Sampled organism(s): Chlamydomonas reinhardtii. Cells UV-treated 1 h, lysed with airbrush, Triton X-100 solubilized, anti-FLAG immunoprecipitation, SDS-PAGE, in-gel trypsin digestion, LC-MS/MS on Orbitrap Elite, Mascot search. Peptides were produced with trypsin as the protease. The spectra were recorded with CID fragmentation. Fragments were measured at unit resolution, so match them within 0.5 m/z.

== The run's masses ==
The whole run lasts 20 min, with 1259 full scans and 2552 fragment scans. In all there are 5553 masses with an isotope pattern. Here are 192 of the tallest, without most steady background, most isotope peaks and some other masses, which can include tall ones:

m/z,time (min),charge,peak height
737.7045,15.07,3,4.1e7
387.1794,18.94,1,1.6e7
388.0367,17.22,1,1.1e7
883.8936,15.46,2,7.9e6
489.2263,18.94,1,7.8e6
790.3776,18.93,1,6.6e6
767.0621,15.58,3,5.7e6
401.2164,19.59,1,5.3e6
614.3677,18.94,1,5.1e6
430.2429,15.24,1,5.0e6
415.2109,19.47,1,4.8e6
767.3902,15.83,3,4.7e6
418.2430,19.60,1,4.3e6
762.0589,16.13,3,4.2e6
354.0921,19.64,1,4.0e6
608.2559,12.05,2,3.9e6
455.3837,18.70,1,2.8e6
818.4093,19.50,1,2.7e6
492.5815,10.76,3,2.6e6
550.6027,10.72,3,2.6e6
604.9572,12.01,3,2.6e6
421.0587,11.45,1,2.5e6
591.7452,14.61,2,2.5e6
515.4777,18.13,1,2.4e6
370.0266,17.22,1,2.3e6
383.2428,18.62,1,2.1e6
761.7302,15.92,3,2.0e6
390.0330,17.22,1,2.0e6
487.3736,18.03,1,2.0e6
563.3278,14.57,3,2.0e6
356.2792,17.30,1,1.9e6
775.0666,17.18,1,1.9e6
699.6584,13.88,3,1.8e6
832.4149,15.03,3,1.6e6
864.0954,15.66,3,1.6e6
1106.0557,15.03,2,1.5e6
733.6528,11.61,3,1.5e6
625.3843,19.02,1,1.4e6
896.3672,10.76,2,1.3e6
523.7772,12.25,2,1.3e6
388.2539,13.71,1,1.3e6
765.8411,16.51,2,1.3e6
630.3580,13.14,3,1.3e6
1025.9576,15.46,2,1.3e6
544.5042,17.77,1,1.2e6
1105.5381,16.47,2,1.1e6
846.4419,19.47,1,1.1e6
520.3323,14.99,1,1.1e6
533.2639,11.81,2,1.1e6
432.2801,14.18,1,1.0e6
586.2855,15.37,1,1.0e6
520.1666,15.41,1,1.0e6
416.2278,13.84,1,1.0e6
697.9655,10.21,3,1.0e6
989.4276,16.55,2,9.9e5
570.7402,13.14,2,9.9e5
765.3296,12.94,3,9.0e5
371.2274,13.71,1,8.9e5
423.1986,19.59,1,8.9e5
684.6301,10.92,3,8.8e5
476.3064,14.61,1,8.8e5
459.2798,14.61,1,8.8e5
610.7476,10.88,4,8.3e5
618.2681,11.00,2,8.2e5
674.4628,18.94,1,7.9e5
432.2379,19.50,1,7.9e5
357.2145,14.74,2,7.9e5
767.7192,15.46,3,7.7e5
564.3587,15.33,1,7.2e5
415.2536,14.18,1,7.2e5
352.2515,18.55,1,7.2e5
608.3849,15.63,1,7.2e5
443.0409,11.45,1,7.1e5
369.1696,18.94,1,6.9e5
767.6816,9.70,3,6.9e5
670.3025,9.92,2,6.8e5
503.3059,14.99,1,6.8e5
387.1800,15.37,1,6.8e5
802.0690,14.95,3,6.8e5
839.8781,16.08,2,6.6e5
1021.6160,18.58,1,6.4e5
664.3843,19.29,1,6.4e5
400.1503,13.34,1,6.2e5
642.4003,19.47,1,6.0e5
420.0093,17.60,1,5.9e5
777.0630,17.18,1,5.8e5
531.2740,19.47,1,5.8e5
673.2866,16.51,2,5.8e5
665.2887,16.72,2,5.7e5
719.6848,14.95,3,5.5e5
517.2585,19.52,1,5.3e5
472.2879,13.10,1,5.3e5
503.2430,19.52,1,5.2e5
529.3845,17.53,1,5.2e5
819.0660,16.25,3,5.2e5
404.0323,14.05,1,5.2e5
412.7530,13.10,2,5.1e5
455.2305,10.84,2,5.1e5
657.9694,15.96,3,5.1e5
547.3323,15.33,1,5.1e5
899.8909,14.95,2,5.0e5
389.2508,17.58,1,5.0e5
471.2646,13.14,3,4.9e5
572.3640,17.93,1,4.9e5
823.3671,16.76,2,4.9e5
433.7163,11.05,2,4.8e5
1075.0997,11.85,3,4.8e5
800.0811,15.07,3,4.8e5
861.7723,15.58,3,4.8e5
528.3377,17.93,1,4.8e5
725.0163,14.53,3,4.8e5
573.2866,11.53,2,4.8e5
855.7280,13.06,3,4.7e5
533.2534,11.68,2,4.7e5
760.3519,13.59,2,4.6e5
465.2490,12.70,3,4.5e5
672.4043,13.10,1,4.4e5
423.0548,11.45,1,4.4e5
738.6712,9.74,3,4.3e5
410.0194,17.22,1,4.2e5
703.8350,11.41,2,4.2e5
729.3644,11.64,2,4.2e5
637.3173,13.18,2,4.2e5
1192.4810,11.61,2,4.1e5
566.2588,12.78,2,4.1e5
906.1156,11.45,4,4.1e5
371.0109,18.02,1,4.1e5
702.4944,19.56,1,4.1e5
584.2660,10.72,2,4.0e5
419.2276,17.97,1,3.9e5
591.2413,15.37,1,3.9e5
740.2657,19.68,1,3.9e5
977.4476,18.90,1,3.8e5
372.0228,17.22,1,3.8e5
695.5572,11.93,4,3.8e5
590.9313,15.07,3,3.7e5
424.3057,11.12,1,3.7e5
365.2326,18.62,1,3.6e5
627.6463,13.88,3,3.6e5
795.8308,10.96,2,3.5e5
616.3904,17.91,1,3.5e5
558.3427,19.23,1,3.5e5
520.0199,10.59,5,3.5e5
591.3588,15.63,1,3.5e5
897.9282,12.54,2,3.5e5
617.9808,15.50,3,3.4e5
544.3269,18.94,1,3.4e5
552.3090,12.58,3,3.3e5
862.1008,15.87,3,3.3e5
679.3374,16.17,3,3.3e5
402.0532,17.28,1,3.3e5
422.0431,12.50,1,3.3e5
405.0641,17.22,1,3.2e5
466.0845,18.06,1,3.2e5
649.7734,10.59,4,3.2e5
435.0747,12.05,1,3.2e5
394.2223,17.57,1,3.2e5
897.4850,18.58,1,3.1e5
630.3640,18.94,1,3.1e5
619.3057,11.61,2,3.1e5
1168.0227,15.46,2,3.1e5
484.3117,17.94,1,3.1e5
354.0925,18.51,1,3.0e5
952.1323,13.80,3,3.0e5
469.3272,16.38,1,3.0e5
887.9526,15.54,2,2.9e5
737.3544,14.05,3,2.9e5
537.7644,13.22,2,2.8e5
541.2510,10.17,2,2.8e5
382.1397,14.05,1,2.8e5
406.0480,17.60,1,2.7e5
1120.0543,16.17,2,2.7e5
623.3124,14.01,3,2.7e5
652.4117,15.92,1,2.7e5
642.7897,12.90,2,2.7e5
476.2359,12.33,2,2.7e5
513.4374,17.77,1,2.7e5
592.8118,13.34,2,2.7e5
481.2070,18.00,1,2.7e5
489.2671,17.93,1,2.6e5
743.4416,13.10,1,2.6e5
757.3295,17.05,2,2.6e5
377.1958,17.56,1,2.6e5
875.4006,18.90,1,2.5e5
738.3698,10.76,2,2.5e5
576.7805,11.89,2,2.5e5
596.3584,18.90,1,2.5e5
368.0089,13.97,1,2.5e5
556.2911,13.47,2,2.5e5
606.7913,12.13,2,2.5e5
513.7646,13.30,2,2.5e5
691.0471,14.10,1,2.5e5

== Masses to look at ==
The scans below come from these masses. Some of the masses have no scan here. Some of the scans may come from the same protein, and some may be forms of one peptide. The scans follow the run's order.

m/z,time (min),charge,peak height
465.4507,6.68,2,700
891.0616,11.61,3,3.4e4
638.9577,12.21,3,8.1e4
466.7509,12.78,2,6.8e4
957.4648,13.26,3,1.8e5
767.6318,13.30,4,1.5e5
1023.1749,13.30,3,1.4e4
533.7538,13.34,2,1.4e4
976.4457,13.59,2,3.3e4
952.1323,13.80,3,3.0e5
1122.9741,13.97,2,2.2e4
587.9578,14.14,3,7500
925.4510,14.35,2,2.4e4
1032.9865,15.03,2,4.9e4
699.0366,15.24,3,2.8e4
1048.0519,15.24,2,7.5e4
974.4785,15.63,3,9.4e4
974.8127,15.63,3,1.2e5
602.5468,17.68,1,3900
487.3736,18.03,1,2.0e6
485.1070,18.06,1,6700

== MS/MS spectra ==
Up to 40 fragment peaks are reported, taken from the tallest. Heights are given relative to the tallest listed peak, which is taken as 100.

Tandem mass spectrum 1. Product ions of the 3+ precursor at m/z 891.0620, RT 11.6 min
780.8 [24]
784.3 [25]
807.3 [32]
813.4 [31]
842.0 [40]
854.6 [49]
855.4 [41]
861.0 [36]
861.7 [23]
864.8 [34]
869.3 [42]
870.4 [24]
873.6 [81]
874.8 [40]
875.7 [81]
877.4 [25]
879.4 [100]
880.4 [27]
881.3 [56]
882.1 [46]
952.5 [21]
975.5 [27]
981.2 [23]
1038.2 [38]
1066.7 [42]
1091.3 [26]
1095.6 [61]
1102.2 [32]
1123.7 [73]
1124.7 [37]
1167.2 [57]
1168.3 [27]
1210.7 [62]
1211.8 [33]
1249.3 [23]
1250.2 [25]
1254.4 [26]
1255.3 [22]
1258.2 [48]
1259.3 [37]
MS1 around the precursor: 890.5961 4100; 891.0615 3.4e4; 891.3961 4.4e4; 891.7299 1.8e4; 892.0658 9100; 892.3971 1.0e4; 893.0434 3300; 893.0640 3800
Best candidate: FSSSGGGGGGGRFSSSSGYGGGSSRVC(cam)GR [uncertain]
Annotation: 780.8 is y16++ | 784.3 is y26+++ | 854.6 is y17++ | 869.3 is b20++ | 975.5 is y10-NH3 | 1091.3 is b25++ | 1249.3 is b28++

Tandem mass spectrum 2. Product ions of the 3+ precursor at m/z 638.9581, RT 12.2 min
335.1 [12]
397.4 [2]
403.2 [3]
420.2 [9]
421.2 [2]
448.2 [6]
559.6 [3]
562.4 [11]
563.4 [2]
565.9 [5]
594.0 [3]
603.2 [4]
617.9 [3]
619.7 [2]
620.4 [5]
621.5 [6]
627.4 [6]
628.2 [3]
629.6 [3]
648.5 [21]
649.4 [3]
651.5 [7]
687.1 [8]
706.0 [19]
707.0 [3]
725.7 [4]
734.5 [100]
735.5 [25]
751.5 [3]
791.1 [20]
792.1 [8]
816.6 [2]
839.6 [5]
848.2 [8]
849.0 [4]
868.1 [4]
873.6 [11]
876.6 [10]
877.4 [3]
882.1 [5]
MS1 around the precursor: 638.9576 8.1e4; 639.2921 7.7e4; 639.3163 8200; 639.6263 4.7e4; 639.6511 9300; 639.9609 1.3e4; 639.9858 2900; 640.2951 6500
Best candidate: YGNLGDGDSQDRYTPTR [secure]
Annotation: 335.1 is b3 | 420.2 is a4 | 448.2 is b4 | 562.4 is y9++ | 603.2 is b6-NH3 | 619.7 is y10++ | 648.5 is y11++ | 706.0 is y12++ | 734.5 is y13++ | 791.1 is y14++ | 848.2 is y15++ | 876.6 is y16++

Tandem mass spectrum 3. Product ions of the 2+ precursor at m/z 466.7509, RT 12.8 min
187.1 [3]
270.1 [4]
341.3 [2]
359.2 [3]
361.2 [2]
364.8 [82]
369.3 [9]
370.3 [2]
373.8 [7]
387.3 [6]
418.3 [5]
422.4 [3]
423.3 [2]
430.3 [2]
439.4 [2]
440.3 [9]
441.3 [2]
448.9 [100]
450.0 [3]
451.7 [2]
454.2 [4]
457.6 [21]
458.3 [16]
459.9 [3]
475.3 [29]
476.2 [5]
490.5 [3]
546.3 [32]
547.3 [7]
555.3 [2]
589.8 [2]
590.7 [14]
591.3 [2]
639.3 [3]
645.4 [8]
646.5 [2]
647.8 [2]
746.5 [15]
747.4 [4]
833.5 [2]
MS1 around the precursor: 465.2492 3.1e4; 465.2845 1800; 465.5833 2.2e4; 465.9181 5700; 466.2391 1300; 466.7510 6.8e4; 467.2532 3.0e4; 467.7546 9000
Best candidate: VSTVAGGWR [secure]
Annotation: 187.1 is b2 | 270.1 is b3-H2O | 359.2 is a4 | 361.2 is y2 | 364.8 is y7-H2O++ | 369.3 is b4-H2O | 373.8 is y7++ | 387.3 is b4 | 418.3 is y3 | 440.3 is b5-H2O | 457.6 is prec-H2O++ | 475.3 is y4 | 476.2 is y4 isotope | 546.3 is y5 | 547.3 is y5 isotope | 555.3 is b7-NH3 | 645.4 is y6 | 646.5 is y6 isotope | 746.5 is y7 | 747.4 is y7 isotope | 833.5 is y8

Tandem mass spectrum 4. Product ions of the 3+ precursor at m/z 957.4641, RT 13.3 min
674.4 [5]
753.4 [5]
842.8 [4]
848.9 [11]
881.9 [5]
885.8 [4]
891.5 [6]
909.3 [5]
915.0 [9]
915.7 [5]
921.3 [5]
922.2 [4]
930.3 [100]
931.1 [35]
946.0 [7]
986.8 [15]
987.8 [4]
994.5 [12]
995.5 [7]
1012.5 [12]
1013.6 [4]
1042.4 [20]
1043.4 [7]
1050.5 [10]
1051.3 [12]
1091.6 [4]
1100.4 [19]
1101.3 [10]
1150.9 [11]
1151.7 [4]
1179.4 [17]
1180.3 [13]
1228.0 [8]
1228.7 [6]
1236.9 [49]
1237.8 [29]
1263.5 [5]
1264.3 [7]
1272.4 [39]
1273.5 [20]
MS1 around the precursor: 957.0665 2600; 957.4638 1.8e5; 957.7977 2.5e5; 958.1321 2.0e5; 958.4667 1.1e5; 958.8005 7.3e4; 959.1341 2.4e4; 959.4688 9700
Best candidate: GAAGAAN(deam)GTVQLPPYAHTTAAM(ox)QPSQQSK [favoured]
Annotation: 674.4 is y6 | 753.4 is b10-H2O | 915.0 is y27+++ | 930.3 is y17++ | 986.8 is y18++ | 994.5 is b12-H2O | 1012.5 is b12 | 1013.6 is b12 isotope | 1050.5 is y19++ | 1100.4 is y20++ | 1150.9 is y21++ | 1179.4 is y22++ | 1236.9 is y23++ | 1272.4 is y24++

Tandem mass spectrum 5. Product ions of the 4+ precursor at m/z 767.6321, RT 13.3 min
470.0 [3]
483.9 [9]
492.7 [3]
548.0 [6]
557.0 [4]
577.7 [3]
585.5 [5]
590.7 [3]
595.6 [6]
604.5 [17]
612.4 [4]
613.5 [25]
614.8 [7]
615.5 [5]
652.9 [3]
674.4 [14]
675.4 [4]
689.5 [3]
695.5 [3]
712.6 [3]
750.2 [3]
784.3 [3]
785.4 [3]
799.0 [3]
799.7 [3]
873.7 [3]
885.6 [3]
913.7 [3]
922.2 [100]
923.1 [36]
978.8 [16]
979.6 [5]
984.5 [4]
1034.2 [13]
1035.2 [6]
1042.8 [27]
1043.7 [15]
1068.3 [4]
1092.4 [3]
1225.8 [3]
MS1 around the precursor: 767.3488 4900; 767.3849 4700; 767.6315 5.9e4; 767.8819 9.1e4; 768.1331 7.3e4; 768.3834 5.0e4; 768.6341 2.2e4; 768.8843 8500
Best candidate: GRGAAGAAN(deam)GTVQLPPYAHTTAAMQPSQQSK [probable]
Annotation: 483.9 is b12-H2O++ | 557.0 is b13++ | 604.5 is b14-H2O++ | 612.4 is b8 | 613.5 is b14++ | 674.4 is y6 | 675.4 is y6 isotope | 784.3 is b10 | 785.4 is y7-NH3 | 885.6 is b11 | 922.2 is y17++ | 978.8 is y18++ | 984.5 is b12 | 1042.8 is y19++ | 1068.3 is b23++ | 1225.8 is b14

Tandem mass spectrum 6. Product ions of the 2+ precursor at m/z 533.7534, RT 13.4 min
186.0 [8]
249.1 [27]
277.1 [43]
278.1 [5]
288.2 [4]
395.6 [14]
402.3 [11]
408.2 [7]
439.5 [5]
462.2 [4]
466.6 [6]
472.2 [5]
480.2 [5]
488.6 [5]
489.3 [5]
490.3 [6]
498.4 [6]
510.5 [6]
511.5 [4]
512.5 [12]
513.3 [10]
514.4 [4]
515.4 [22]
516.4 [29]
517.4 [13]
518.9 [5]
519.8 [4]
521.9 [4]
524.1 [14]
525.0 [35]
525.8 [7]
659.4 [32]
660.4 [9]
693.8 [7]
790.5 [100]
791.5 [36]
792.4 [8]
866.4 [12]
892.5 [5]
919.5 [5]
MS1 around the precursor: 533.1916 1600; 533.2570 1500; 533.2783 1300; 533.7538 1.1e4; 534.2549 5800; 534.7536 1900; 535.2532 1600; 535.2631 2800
Best candidate: FEMEQNLR [secure]
Annotation: 249.1 is a2 | 277.1 is b2 | 288.2 is y2 | 395.6 is y6++ | 402.3 is y3 | 408.2 is b3 | 525.0 is prec-H2O++ | 659.4 is y5 | 660.4 is y5 isotope | 790.5 is y6 | 791.5 is y6 isotope | 892.5 is b7 | 919.5 is y7

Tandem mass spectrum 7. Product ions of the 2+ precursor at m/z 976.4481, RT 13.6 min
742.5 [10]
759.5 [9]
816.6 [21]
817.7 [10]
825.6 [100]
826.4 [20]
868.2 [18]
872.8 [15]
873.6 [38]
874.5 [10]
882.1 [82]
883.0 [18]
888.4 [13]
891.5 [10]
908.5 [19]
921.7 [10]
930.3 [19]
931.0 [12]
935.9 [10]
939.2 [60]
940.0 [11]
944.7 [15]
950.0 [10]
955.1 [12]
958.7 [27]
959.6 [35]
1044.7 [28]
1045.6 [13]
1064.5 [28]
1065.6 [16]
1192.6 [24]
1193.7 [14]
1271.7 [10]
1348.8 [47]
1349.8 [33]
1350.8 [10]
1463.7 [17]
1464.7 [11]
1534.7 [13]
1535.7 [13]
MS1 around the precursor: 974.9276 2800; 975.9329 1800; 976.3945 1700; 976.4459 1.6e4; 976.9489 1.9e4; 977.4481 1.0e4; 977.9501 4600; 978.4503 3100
Best candidate: FEM(ox)EQNLRQGVDADING [secure]
Annotation: 742.5 is y8-H2O | 825.6 is b14++ | 882.1 is b15++ | 888.4 is y9 | 891.5 is b7-NH3 | 908.5 is b7 | 939.2 is b16++ | 1044.7 is y10 | 1045.6 is y10 isotope | 1064.5 is b8 | 1065.6 is b8 isotope | 1192.6 is b9 | 1193.7 is b9 isotope | 1271.7 is y12 | 1348.8 is b11 | 1349.8 is b11 isotope | 1463.7 is b12 | 1464.7 is b12 isotope | 1534.7 is b13 | 1535.7 is b13 isotope

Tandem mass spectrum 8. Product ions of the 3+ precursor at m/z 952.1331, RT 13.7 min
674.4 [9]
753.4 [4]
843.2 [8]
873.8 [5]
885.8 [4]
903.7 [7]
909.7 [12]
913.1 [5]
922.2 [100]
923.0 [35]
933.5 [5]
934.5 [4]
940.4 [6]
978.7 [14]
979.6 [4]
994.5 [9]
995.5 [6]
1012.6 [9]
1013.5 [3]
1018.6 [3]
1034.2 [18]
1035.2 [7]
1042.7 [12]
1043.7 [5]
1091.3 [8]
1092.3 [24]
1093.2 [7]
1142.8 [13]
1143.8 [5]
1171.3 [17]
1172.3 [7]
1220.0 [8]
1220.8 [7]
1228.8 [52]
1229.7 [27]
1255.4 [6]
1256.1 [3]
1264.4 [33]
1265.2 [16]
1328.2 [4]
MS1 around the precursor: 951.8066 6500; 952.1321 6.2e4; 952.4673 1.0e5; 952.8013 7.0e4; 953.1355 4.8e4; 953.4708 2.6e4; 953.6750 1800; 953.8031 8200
Compared with scan 5, the neutral mass is about 213.12 Da lighter. Recurring here: that scan's y6, y17++, y18++ and y19++. Shifted by that mass: that scan's b14 to 1012.6 (b12 here).
Best candidate: GAAGAAN(deam)GTVQLPPYAHTTAAMQPSQQSK [probable]
Annotation: 674.4 is y6 | 753.4 is b10-H2O | 909.7 is y27+++ | 922.2 is y17++ | 933.5 is y8 | 978.7 is y18++ | 994.5 is b12-H2O | 1012.6 is b12 | 1013.5 is b12 isotope | 1042.7 is y19++ | 1091.3 is b23++ | 1092.3 is y20++ | 1142.8 is y21++ | 1171.3 is y22++ | 1228.8 is y23++ | 1264.4 is y24++ | 1328.2 is y26++

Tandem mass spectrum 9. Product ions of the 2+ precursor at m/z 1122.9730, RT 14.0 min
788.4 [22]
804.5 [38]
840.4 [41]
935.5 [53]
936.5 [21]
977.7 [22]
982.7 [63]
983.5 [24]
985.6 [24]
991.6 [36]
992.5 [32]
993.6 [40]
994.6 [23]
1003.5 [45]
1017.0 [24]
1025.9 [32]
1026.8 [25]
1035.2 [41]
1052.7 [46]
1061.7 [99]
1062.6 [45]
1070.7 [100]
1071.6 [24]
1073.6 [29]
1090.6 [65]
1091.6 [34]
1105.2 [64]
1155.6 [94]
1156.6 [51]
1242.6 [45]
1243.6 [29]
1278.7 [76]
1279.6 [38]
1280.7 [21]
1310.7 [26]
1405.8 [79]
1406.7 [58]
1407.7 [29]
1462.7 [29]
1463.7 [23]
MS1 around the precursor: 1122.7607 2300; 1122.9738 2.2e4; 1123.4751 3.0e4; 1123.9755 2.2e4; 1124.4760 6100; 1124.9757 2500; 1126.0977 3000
Best candidate: VC(cam)GRGGGGSFGYSYGGGSGGGFSAS [secure]
Annotation: 788.4 is b9 | 840.4 is y11 | 935.5 is b10 | 936.5 is b10 isotope | 991.6 is b22++ | 993.6 is y23++ | 1003.5 is y12 | 1070.7 is b24++ | 1073.6 is y24++ | 1090.6 is y13 | 1091.6 is y13 isotope | 1155.6 is b12 | 1156.6 is b12 isotope | 1242.6 is b13 | 1243.6 is b13 isotope | 1310.7 is y15 | 1405.8 is b14 | 1406.7 is b14 isotope | 1462.7 is b15 | 1463.7 is b15 isotope

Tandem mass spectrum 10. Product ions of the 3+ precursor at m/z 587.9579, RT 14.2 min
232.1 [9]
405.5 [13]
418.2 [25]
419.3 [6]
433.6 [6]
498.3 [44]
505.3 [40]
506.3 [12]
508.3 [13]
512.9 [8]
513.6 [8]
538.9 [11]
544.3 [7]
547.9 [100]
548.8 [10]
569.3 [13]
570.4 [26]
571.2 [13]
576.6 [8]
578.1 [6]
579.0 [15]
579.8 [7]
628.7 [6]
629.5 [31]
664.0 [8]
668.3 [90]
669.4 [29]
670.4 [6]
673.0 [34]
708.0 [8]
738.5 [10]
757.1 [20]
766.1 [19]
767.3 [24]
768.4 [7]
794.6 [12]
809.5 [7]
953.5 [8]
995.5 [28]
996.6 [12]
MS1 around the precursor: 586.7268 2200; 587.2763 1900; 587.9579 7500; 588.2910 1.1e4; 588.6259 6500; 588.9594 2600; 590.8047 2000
Best candidate: HTVAVTEAGEVYSWGR [secure]
Annotation: 232.1 is y2 | 405.5 is b8++ | 418.2 is y3 | 419.3 is y3 isotope | 433.6 is b9++ | 498.3 is b10++ | 505.3 is y4 | 506.3 is y4 isotope | 508.3 is b5 | 512.9 is y9++ | 538.9 is b11-H2O++ | 547.9 is b11++ | 629.5 is b12++ | 664.0 is b13-H2O++ | 668.3 is y5 | 669.4 is y5 isotope | 673.0 is b13++ | 738.5 is b7 | 757.1 is b14-H2O++ | 766.1 is b14++ | 767.3 is y6 | 768.4 is y6 isotope | 794.6 is b15++ | 809.5 is b8 | 953.5 is y8 | 995.5 is b10 | 996.6 is b10 isotope

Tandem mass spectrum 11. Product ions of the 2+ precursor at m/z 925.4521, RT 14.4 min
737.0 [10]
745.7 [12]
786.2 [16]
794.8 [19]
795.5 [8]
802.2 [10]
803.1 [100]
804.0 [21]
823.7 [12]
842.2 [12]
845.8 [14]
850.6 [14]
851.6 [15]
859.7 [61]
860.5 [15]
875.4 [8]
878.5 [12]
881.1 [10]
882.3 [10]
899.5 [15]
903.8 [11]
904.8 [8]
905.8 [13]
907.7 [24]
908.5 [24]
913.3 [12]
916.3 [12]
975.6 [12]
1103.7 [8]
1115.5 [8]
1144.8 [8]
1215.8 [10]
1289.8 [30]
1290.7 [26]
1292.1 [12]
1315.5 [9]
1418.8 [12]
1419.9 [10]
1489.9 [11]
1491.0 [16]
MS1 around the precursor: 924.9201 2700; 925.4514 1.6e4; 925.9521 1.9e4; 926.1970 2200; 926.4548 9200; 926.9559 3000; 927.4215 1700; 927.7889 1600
Best candidate: YENEVALRQSVEADIN [secure]
Annotation: 803.1 is b14++ | 859.7 is b15++ | 875.4 is y8 | 916.3 is prec-H2O++ | 975.6 is b8 | 1103.7 is b9 | 1144.8 is y10 | 1215.8 is y11 | 1289.8 is b11 | 1290.7 is b11 isotope | 1418.8 is b12 | 1419.9 is b12 isotope | 1489.9 is b13

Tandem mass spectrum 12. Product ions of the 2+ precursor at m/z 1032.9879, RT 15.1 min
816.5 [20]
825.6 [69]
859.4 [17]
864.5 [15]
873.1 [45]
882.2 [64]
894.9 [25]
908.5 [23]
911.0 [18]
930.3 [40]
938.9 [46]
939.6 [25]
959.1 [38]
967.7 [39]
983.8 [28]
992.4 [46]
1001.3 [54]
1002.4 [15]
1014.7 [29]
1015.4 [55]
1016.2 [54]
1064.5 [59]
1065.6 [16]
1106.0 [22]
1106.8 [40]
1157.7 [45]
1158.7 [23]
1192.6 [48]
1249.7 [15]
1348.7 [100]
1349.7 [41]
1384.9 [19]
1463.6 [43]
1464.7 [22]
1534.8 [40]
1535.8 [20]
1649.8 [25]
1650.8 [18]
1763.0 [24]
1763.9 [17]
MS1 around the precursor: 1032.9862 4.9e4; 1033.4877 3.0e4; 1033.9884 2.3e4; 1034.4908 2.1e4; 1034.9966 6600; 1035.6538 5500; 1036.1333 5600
Against scan 7, the neutral mass is about 113.08 Da heavier. Recurring here: scan 7's b7, b8, b9, b11, b12, b13, b14++ and b15++. Moved by the same mass: scan 7's y9 to 1001.3 (y10 here), y10 to 1157.7 (y11 here), y12 to 1384.9 (y13 here).
Best candidate: FEM(ox)EQNLRQGVDADINGL [secure]
Annotation: 816.5 is y8 | 825.6 is b14++ | 882.2 is b15++ | 894.9 is y16++ | 908.5 is b7 | 967.7 is b17++ | 1001.3 is y10 | 1002.4 is y10 isotope | 1064.5 is b8 | 1065.6 is b8 isotope | 1157.7 is y11 | 1158.7 is y11 isotope | 1192.6 is b9 | 1249.7 is b10 | 1348.7 is b11 | 1349.7 is b11 isotope | 1384.9 is y13 | 1463.6 is b12 | 1464.7 is b12 isotope | 1534.8 is b13 | 1535.8 is b13 isotope | 1649.8 is b14 | 1650.8 is b14 isotope

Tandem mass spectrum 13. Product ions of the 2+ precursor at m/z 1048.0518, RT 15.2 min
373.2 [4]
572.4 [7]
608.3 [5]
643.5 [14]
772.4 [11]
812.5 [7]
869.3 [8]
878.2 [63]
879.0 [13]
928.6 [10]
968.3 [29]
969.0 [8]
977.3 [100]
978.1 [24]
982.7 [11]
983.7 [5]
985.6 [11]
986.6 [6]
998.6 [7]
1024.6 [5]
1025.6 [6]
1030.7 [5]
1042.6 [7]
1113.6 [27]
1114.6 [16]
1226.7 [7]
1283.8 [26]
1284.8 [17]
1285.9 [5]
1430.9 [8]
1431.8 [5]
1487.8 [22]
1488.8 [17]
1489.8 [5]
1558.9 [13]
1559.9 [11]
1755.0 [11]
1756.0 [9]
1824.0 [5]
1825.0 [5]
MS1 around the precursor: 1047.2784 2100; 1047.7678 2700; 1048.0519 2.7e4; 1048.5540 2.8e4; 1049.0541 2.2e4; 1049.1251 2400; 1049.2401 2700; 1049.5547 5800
Best candidate: AAPTPVAGFGLAGGGVEAGAATPR [secure]
Annotation: 373.2 is y3 | 572.4 is y6 | 608.3 is b7 | 643.5 is y7 | 772.4 is y8 | 812.5 is b9 | 869.3 is y20-H2O++ | 878.2 is y20++ | 928.6 is y10 | 968.3 is y22-H2O++ | 977.3 is y22++ | 982.7 is b11 | 983.7 is b11 isotope | 985.6 is y11 | 986.6 is y11 isotope | 1024.6 is y12-H2O | 1042.6 is y12 | 1113.6 is y13 | 1114.6 is y13 isotope | 1226.7 is y14 | 1283.8 is y15 | 1284.8 is y15 isotope | 1430.9 is y16 | 1431.8 is y16 isotope | 1487.8 is y17 | 1488.8 is y17 isotope | 1558.9 is y18 | 1559.9 is y18 isotope | 1755.0 is y20 | 1756.0 is y20 isotope | 1824.0 is b22 | 1825.0 is b22 isotope

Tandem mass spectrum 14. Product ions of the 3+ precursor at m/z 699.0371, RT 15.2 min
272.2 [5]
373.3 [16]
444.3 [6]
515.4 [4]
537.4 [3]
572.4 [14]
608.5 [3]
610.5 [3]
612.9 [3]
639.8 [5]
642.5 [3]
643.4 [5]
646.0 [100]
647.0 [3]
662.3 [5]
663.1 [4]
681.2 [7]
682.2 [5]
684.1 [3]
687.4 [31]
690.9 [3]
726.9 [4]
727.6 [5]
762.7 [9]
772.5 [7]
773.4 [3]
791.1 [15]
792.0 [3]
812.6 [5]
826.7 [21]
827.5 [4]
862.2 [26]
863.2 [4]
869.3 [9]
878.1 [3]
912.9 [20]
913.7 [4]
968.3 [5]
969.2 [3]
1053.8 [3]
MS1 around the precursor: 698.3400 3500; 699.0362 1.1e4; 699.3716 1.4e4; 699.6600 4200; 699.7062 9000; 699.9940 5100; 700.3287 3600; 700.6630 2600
The same neutral mass as scan 13, at another charge and at about the same time. Shared peaks include that scan's b7, b9, y3, y6, y7, y8 and y20++.
Best candidate: AAPTPVAGFGLAGGGVEAGAATPR [secure]
Annotation: 272.2 is y2 | 373.3 is y3 | 444.3 is y4 | 515.4 is y5 | 537.4 is b6 | 572.4 is y6 | 608.5 is b7 | 612.9 is b15++ | 642.5 is y15++ | 643.4 is y7 | 662.3 is b16++ | 726.9 is b17++ | 762.7 is b18++ | 772.5 is y8 | 773.4 is y8 isotope | 791.1 is b19++ | 812.6 is b9 | 826.7 is b20++ | 862.2 is b21++ | 878.1 is y20++ | 912.9 is b22++

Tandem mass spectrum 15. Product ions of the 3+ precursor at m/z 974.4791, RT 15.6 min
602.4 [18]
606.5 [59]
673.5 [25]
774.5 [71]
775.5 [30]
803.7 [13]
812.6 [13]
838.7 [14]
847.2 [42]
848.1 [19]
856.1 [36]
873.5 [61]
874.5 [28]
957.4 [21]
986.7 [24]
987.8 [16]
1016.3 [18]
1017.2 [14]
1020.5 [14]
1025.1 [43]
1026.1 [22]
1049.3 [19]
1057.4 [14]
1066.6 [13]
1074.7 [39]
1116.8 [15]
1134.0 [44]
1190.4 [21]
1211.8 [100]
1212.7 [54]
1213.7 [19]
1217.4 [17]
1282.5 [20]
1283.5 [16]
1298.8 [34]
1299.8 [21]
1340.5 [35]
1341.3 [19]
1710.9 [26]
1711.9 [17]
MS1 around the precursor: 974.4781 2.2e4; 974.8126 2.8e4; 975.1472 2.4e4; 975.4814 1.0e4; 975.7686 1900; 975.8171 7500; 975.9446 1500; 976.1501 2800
Best candidate: NQNGQLGLGHTN(deam)DC(cam)LSPQLVTALQGER [uncertain]; alternatively NQN(deam)GQLGLGHTNDC(cam)LSPQLVTALQGER [outside chance]
Positional isomers that this scan does not fully resolve.
Annotation for the leading candidate: 602.4 is y5 | 606.5 is y11++ | 673.5 is y6 | 774.5 is y7 | 775.5 is y7 isotope | 803.7 is b15-H2O++ | 812.6 is b15++ | 847.2 is b16-H2O++ | 856.1 is b16++ or y24+++ | 873.5 is y8 | 874.5 is y8 isotope | 986.7 is y9 | 987.8 is y9 isotope | 1016.3 is b19-H2O++ | 1020.5 is y18++ | 1025.1 is b19++ | 1049.3 is y19++ | 1074.7 is b20++ | 1134.0 is y21++ | 1211.8 is y11 | 1212.7 is y11 isotope | 1217.4 is b23++ | 1298.8 is y12 | 1299.8 is y12 isotope | 1340.5 is y25++ | 1710.9 is b16 | 1711.9 is b16 isotope

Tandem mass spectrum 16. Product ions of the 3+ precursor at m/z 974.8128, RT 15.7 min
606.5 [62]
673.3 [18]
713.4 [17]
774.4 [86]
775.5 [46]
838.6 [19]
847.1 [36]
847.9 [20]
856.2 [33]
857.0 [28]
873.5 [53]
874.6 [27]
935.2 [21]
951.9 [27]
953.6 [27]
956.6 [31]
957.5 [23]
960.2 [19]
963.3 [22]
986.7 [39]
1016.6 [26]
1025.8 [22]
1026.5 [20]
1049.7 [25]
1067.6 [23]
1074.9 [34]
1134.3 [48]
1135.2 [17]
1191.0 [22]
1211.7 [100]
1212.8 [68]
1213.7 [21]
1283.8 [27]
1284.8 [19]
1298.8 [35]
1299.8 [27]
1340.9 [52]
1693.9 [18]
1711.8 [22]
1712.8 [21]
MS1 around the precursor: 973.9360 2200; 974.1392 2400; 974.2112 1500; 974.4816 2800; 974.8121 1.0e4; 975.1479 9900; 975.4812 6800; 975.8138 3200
Best candidate: NQNGQLGLGHTN(deam)DC(cam)LSPQLVTALQGER picked at isotope +1 [uncertain]; alternatively NQN(deam)GQLGLGHTNDC(cam)LSPQLVTALQGER picked at isotope +1 [outside chance]
Annotation for the leading candidate: 606.5 is y11++ | 673.3 is y6 | 774.4 is y7 | 775.5 is y7 isotope | 847.1 is b16-H2O++ | 856.2 is b16++ or y24+++ | 873.5 is y8 | 874.6 is y8 isotope | 951.9 is y17++ | 986.7 is y9 | 1074.9 is b20++ | 1134.3 is y21++ | 1191.0 is y22++ | 1211.7 is y11 | 1212.8 is y11 isotope | 1298.8 is y12 | 1299.8 is y12 isotope

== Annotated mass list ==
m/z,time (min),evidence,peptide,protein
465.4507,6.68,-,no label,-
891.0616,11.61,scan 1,FSSSGGGGGGGRFSSSSGYGGGSSRVC(cam)GR (uncertain),"KRT9 of Homo sapiens (or a close relative), a contaminant, if the peptide is right"
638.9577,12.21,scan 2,YGNLGDGDSQDRYTPTR,UV-B photoreceptor (A0A141CN32)
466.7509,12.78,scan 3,VSTVAGGWR,UV-B photoreceptor (A0A141CN32)
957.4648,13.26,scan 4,GAAGAAN(deam)GTVQLPPYAHTTAAM(ox)QPSQQSK (uncertain),"COP1 (A0A141CN33), if the peptide is right"
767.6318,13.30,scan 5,GRGAAGAAN(deam)GTVQLPPYAHTTAAMQPSQQSK,COP1 (A0A141CN33)
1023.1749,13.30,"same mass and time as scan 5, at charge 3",GRGAAGAAN(deam)GTVQLPPYAHTTAAMQPSQQSK,COP1 (A0A141CN33)
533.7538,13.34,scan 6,FEMEQNLR,"KRT9 of Homo sapiens (or a close relative), a contaminant"
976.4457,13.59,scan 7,FEM(ox)EQNLRQGVDADING,"KRT9 of Homo sapiens (or a close relative), a contaminant"
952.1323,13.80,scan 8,GAAGAAN(deam)GTVQLPPYAHTTAAMQPSQQSK,COP1 (A0A141CN33)
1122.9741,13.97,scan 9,VC(cam)GRGGGGSFGYSYGGGSGGGFSAS,"KRT9 of Homo sapiens (or a close relative), a contaminant"
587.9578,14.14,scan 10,HTVAVTEAGEVYSWGR,UV-B photoreceptor (A0A141CN32)
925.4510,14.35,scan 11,YENEVALRQSVEADIN,"KRT10 of Homo sapiens (or a close relative), a contaminant"
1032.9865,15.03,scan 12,FEM(ox)EQNLRQGVDADINGL,"KRT9 of Homo sapiens (or a close relative), a contaminant"
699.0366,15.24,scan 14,AAPTPVAGFGLAGGGVEAGAATPR,UV-B photoreceptor (A0A141CN32)
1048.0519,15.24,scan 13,AAPTPVAGFGLAGGGVEAGAATPR,UV-B photoreceptor (A0A141CN32)
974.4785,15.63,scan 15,NQNGQLGLGHTN(deam)DC(cam)LSPQLVTALQGER (only a guess),"UV-B photoreceptor (A0A141CN32), if the peptide is right"
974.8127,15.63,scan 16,NQNGQLGLGHTN(deam)DC(cam)LSPQLVTALQGER picked at isotope +1 (uncertain),"UV-B photoreceptor (A0A141CN32), if the peptide is right"
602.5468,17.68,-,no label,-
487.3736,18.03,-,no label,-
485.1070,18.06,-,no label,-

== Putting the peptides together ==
- Scans 2, 3, 10, 13 and 14: 4 peptides of UV-B photoreceptor (CHLRE_05g230600v5, A0A141CN32). These scans cover residues 197-213, 274-282, 313-336 and 347-362 of its 465 residues. Scans 15 and 16 may belong here too.
- Scans 5 and 8: 2 peptides of COP1 (CHLRE_02g085050v5, A0A141CN33). These scans cover residues 709-739 of its 1443 residues. Scan 4 may belong here too.
- Scans 6, 7, 9 and 12: 4 peptides of Keratin, type I cytoskeletal 9 (KRT9, P35527, Homo sapiens), a common contaminant. These scans cover residues 60-84 and 243-260 of its 623 residues. Scan 1 may belong here too.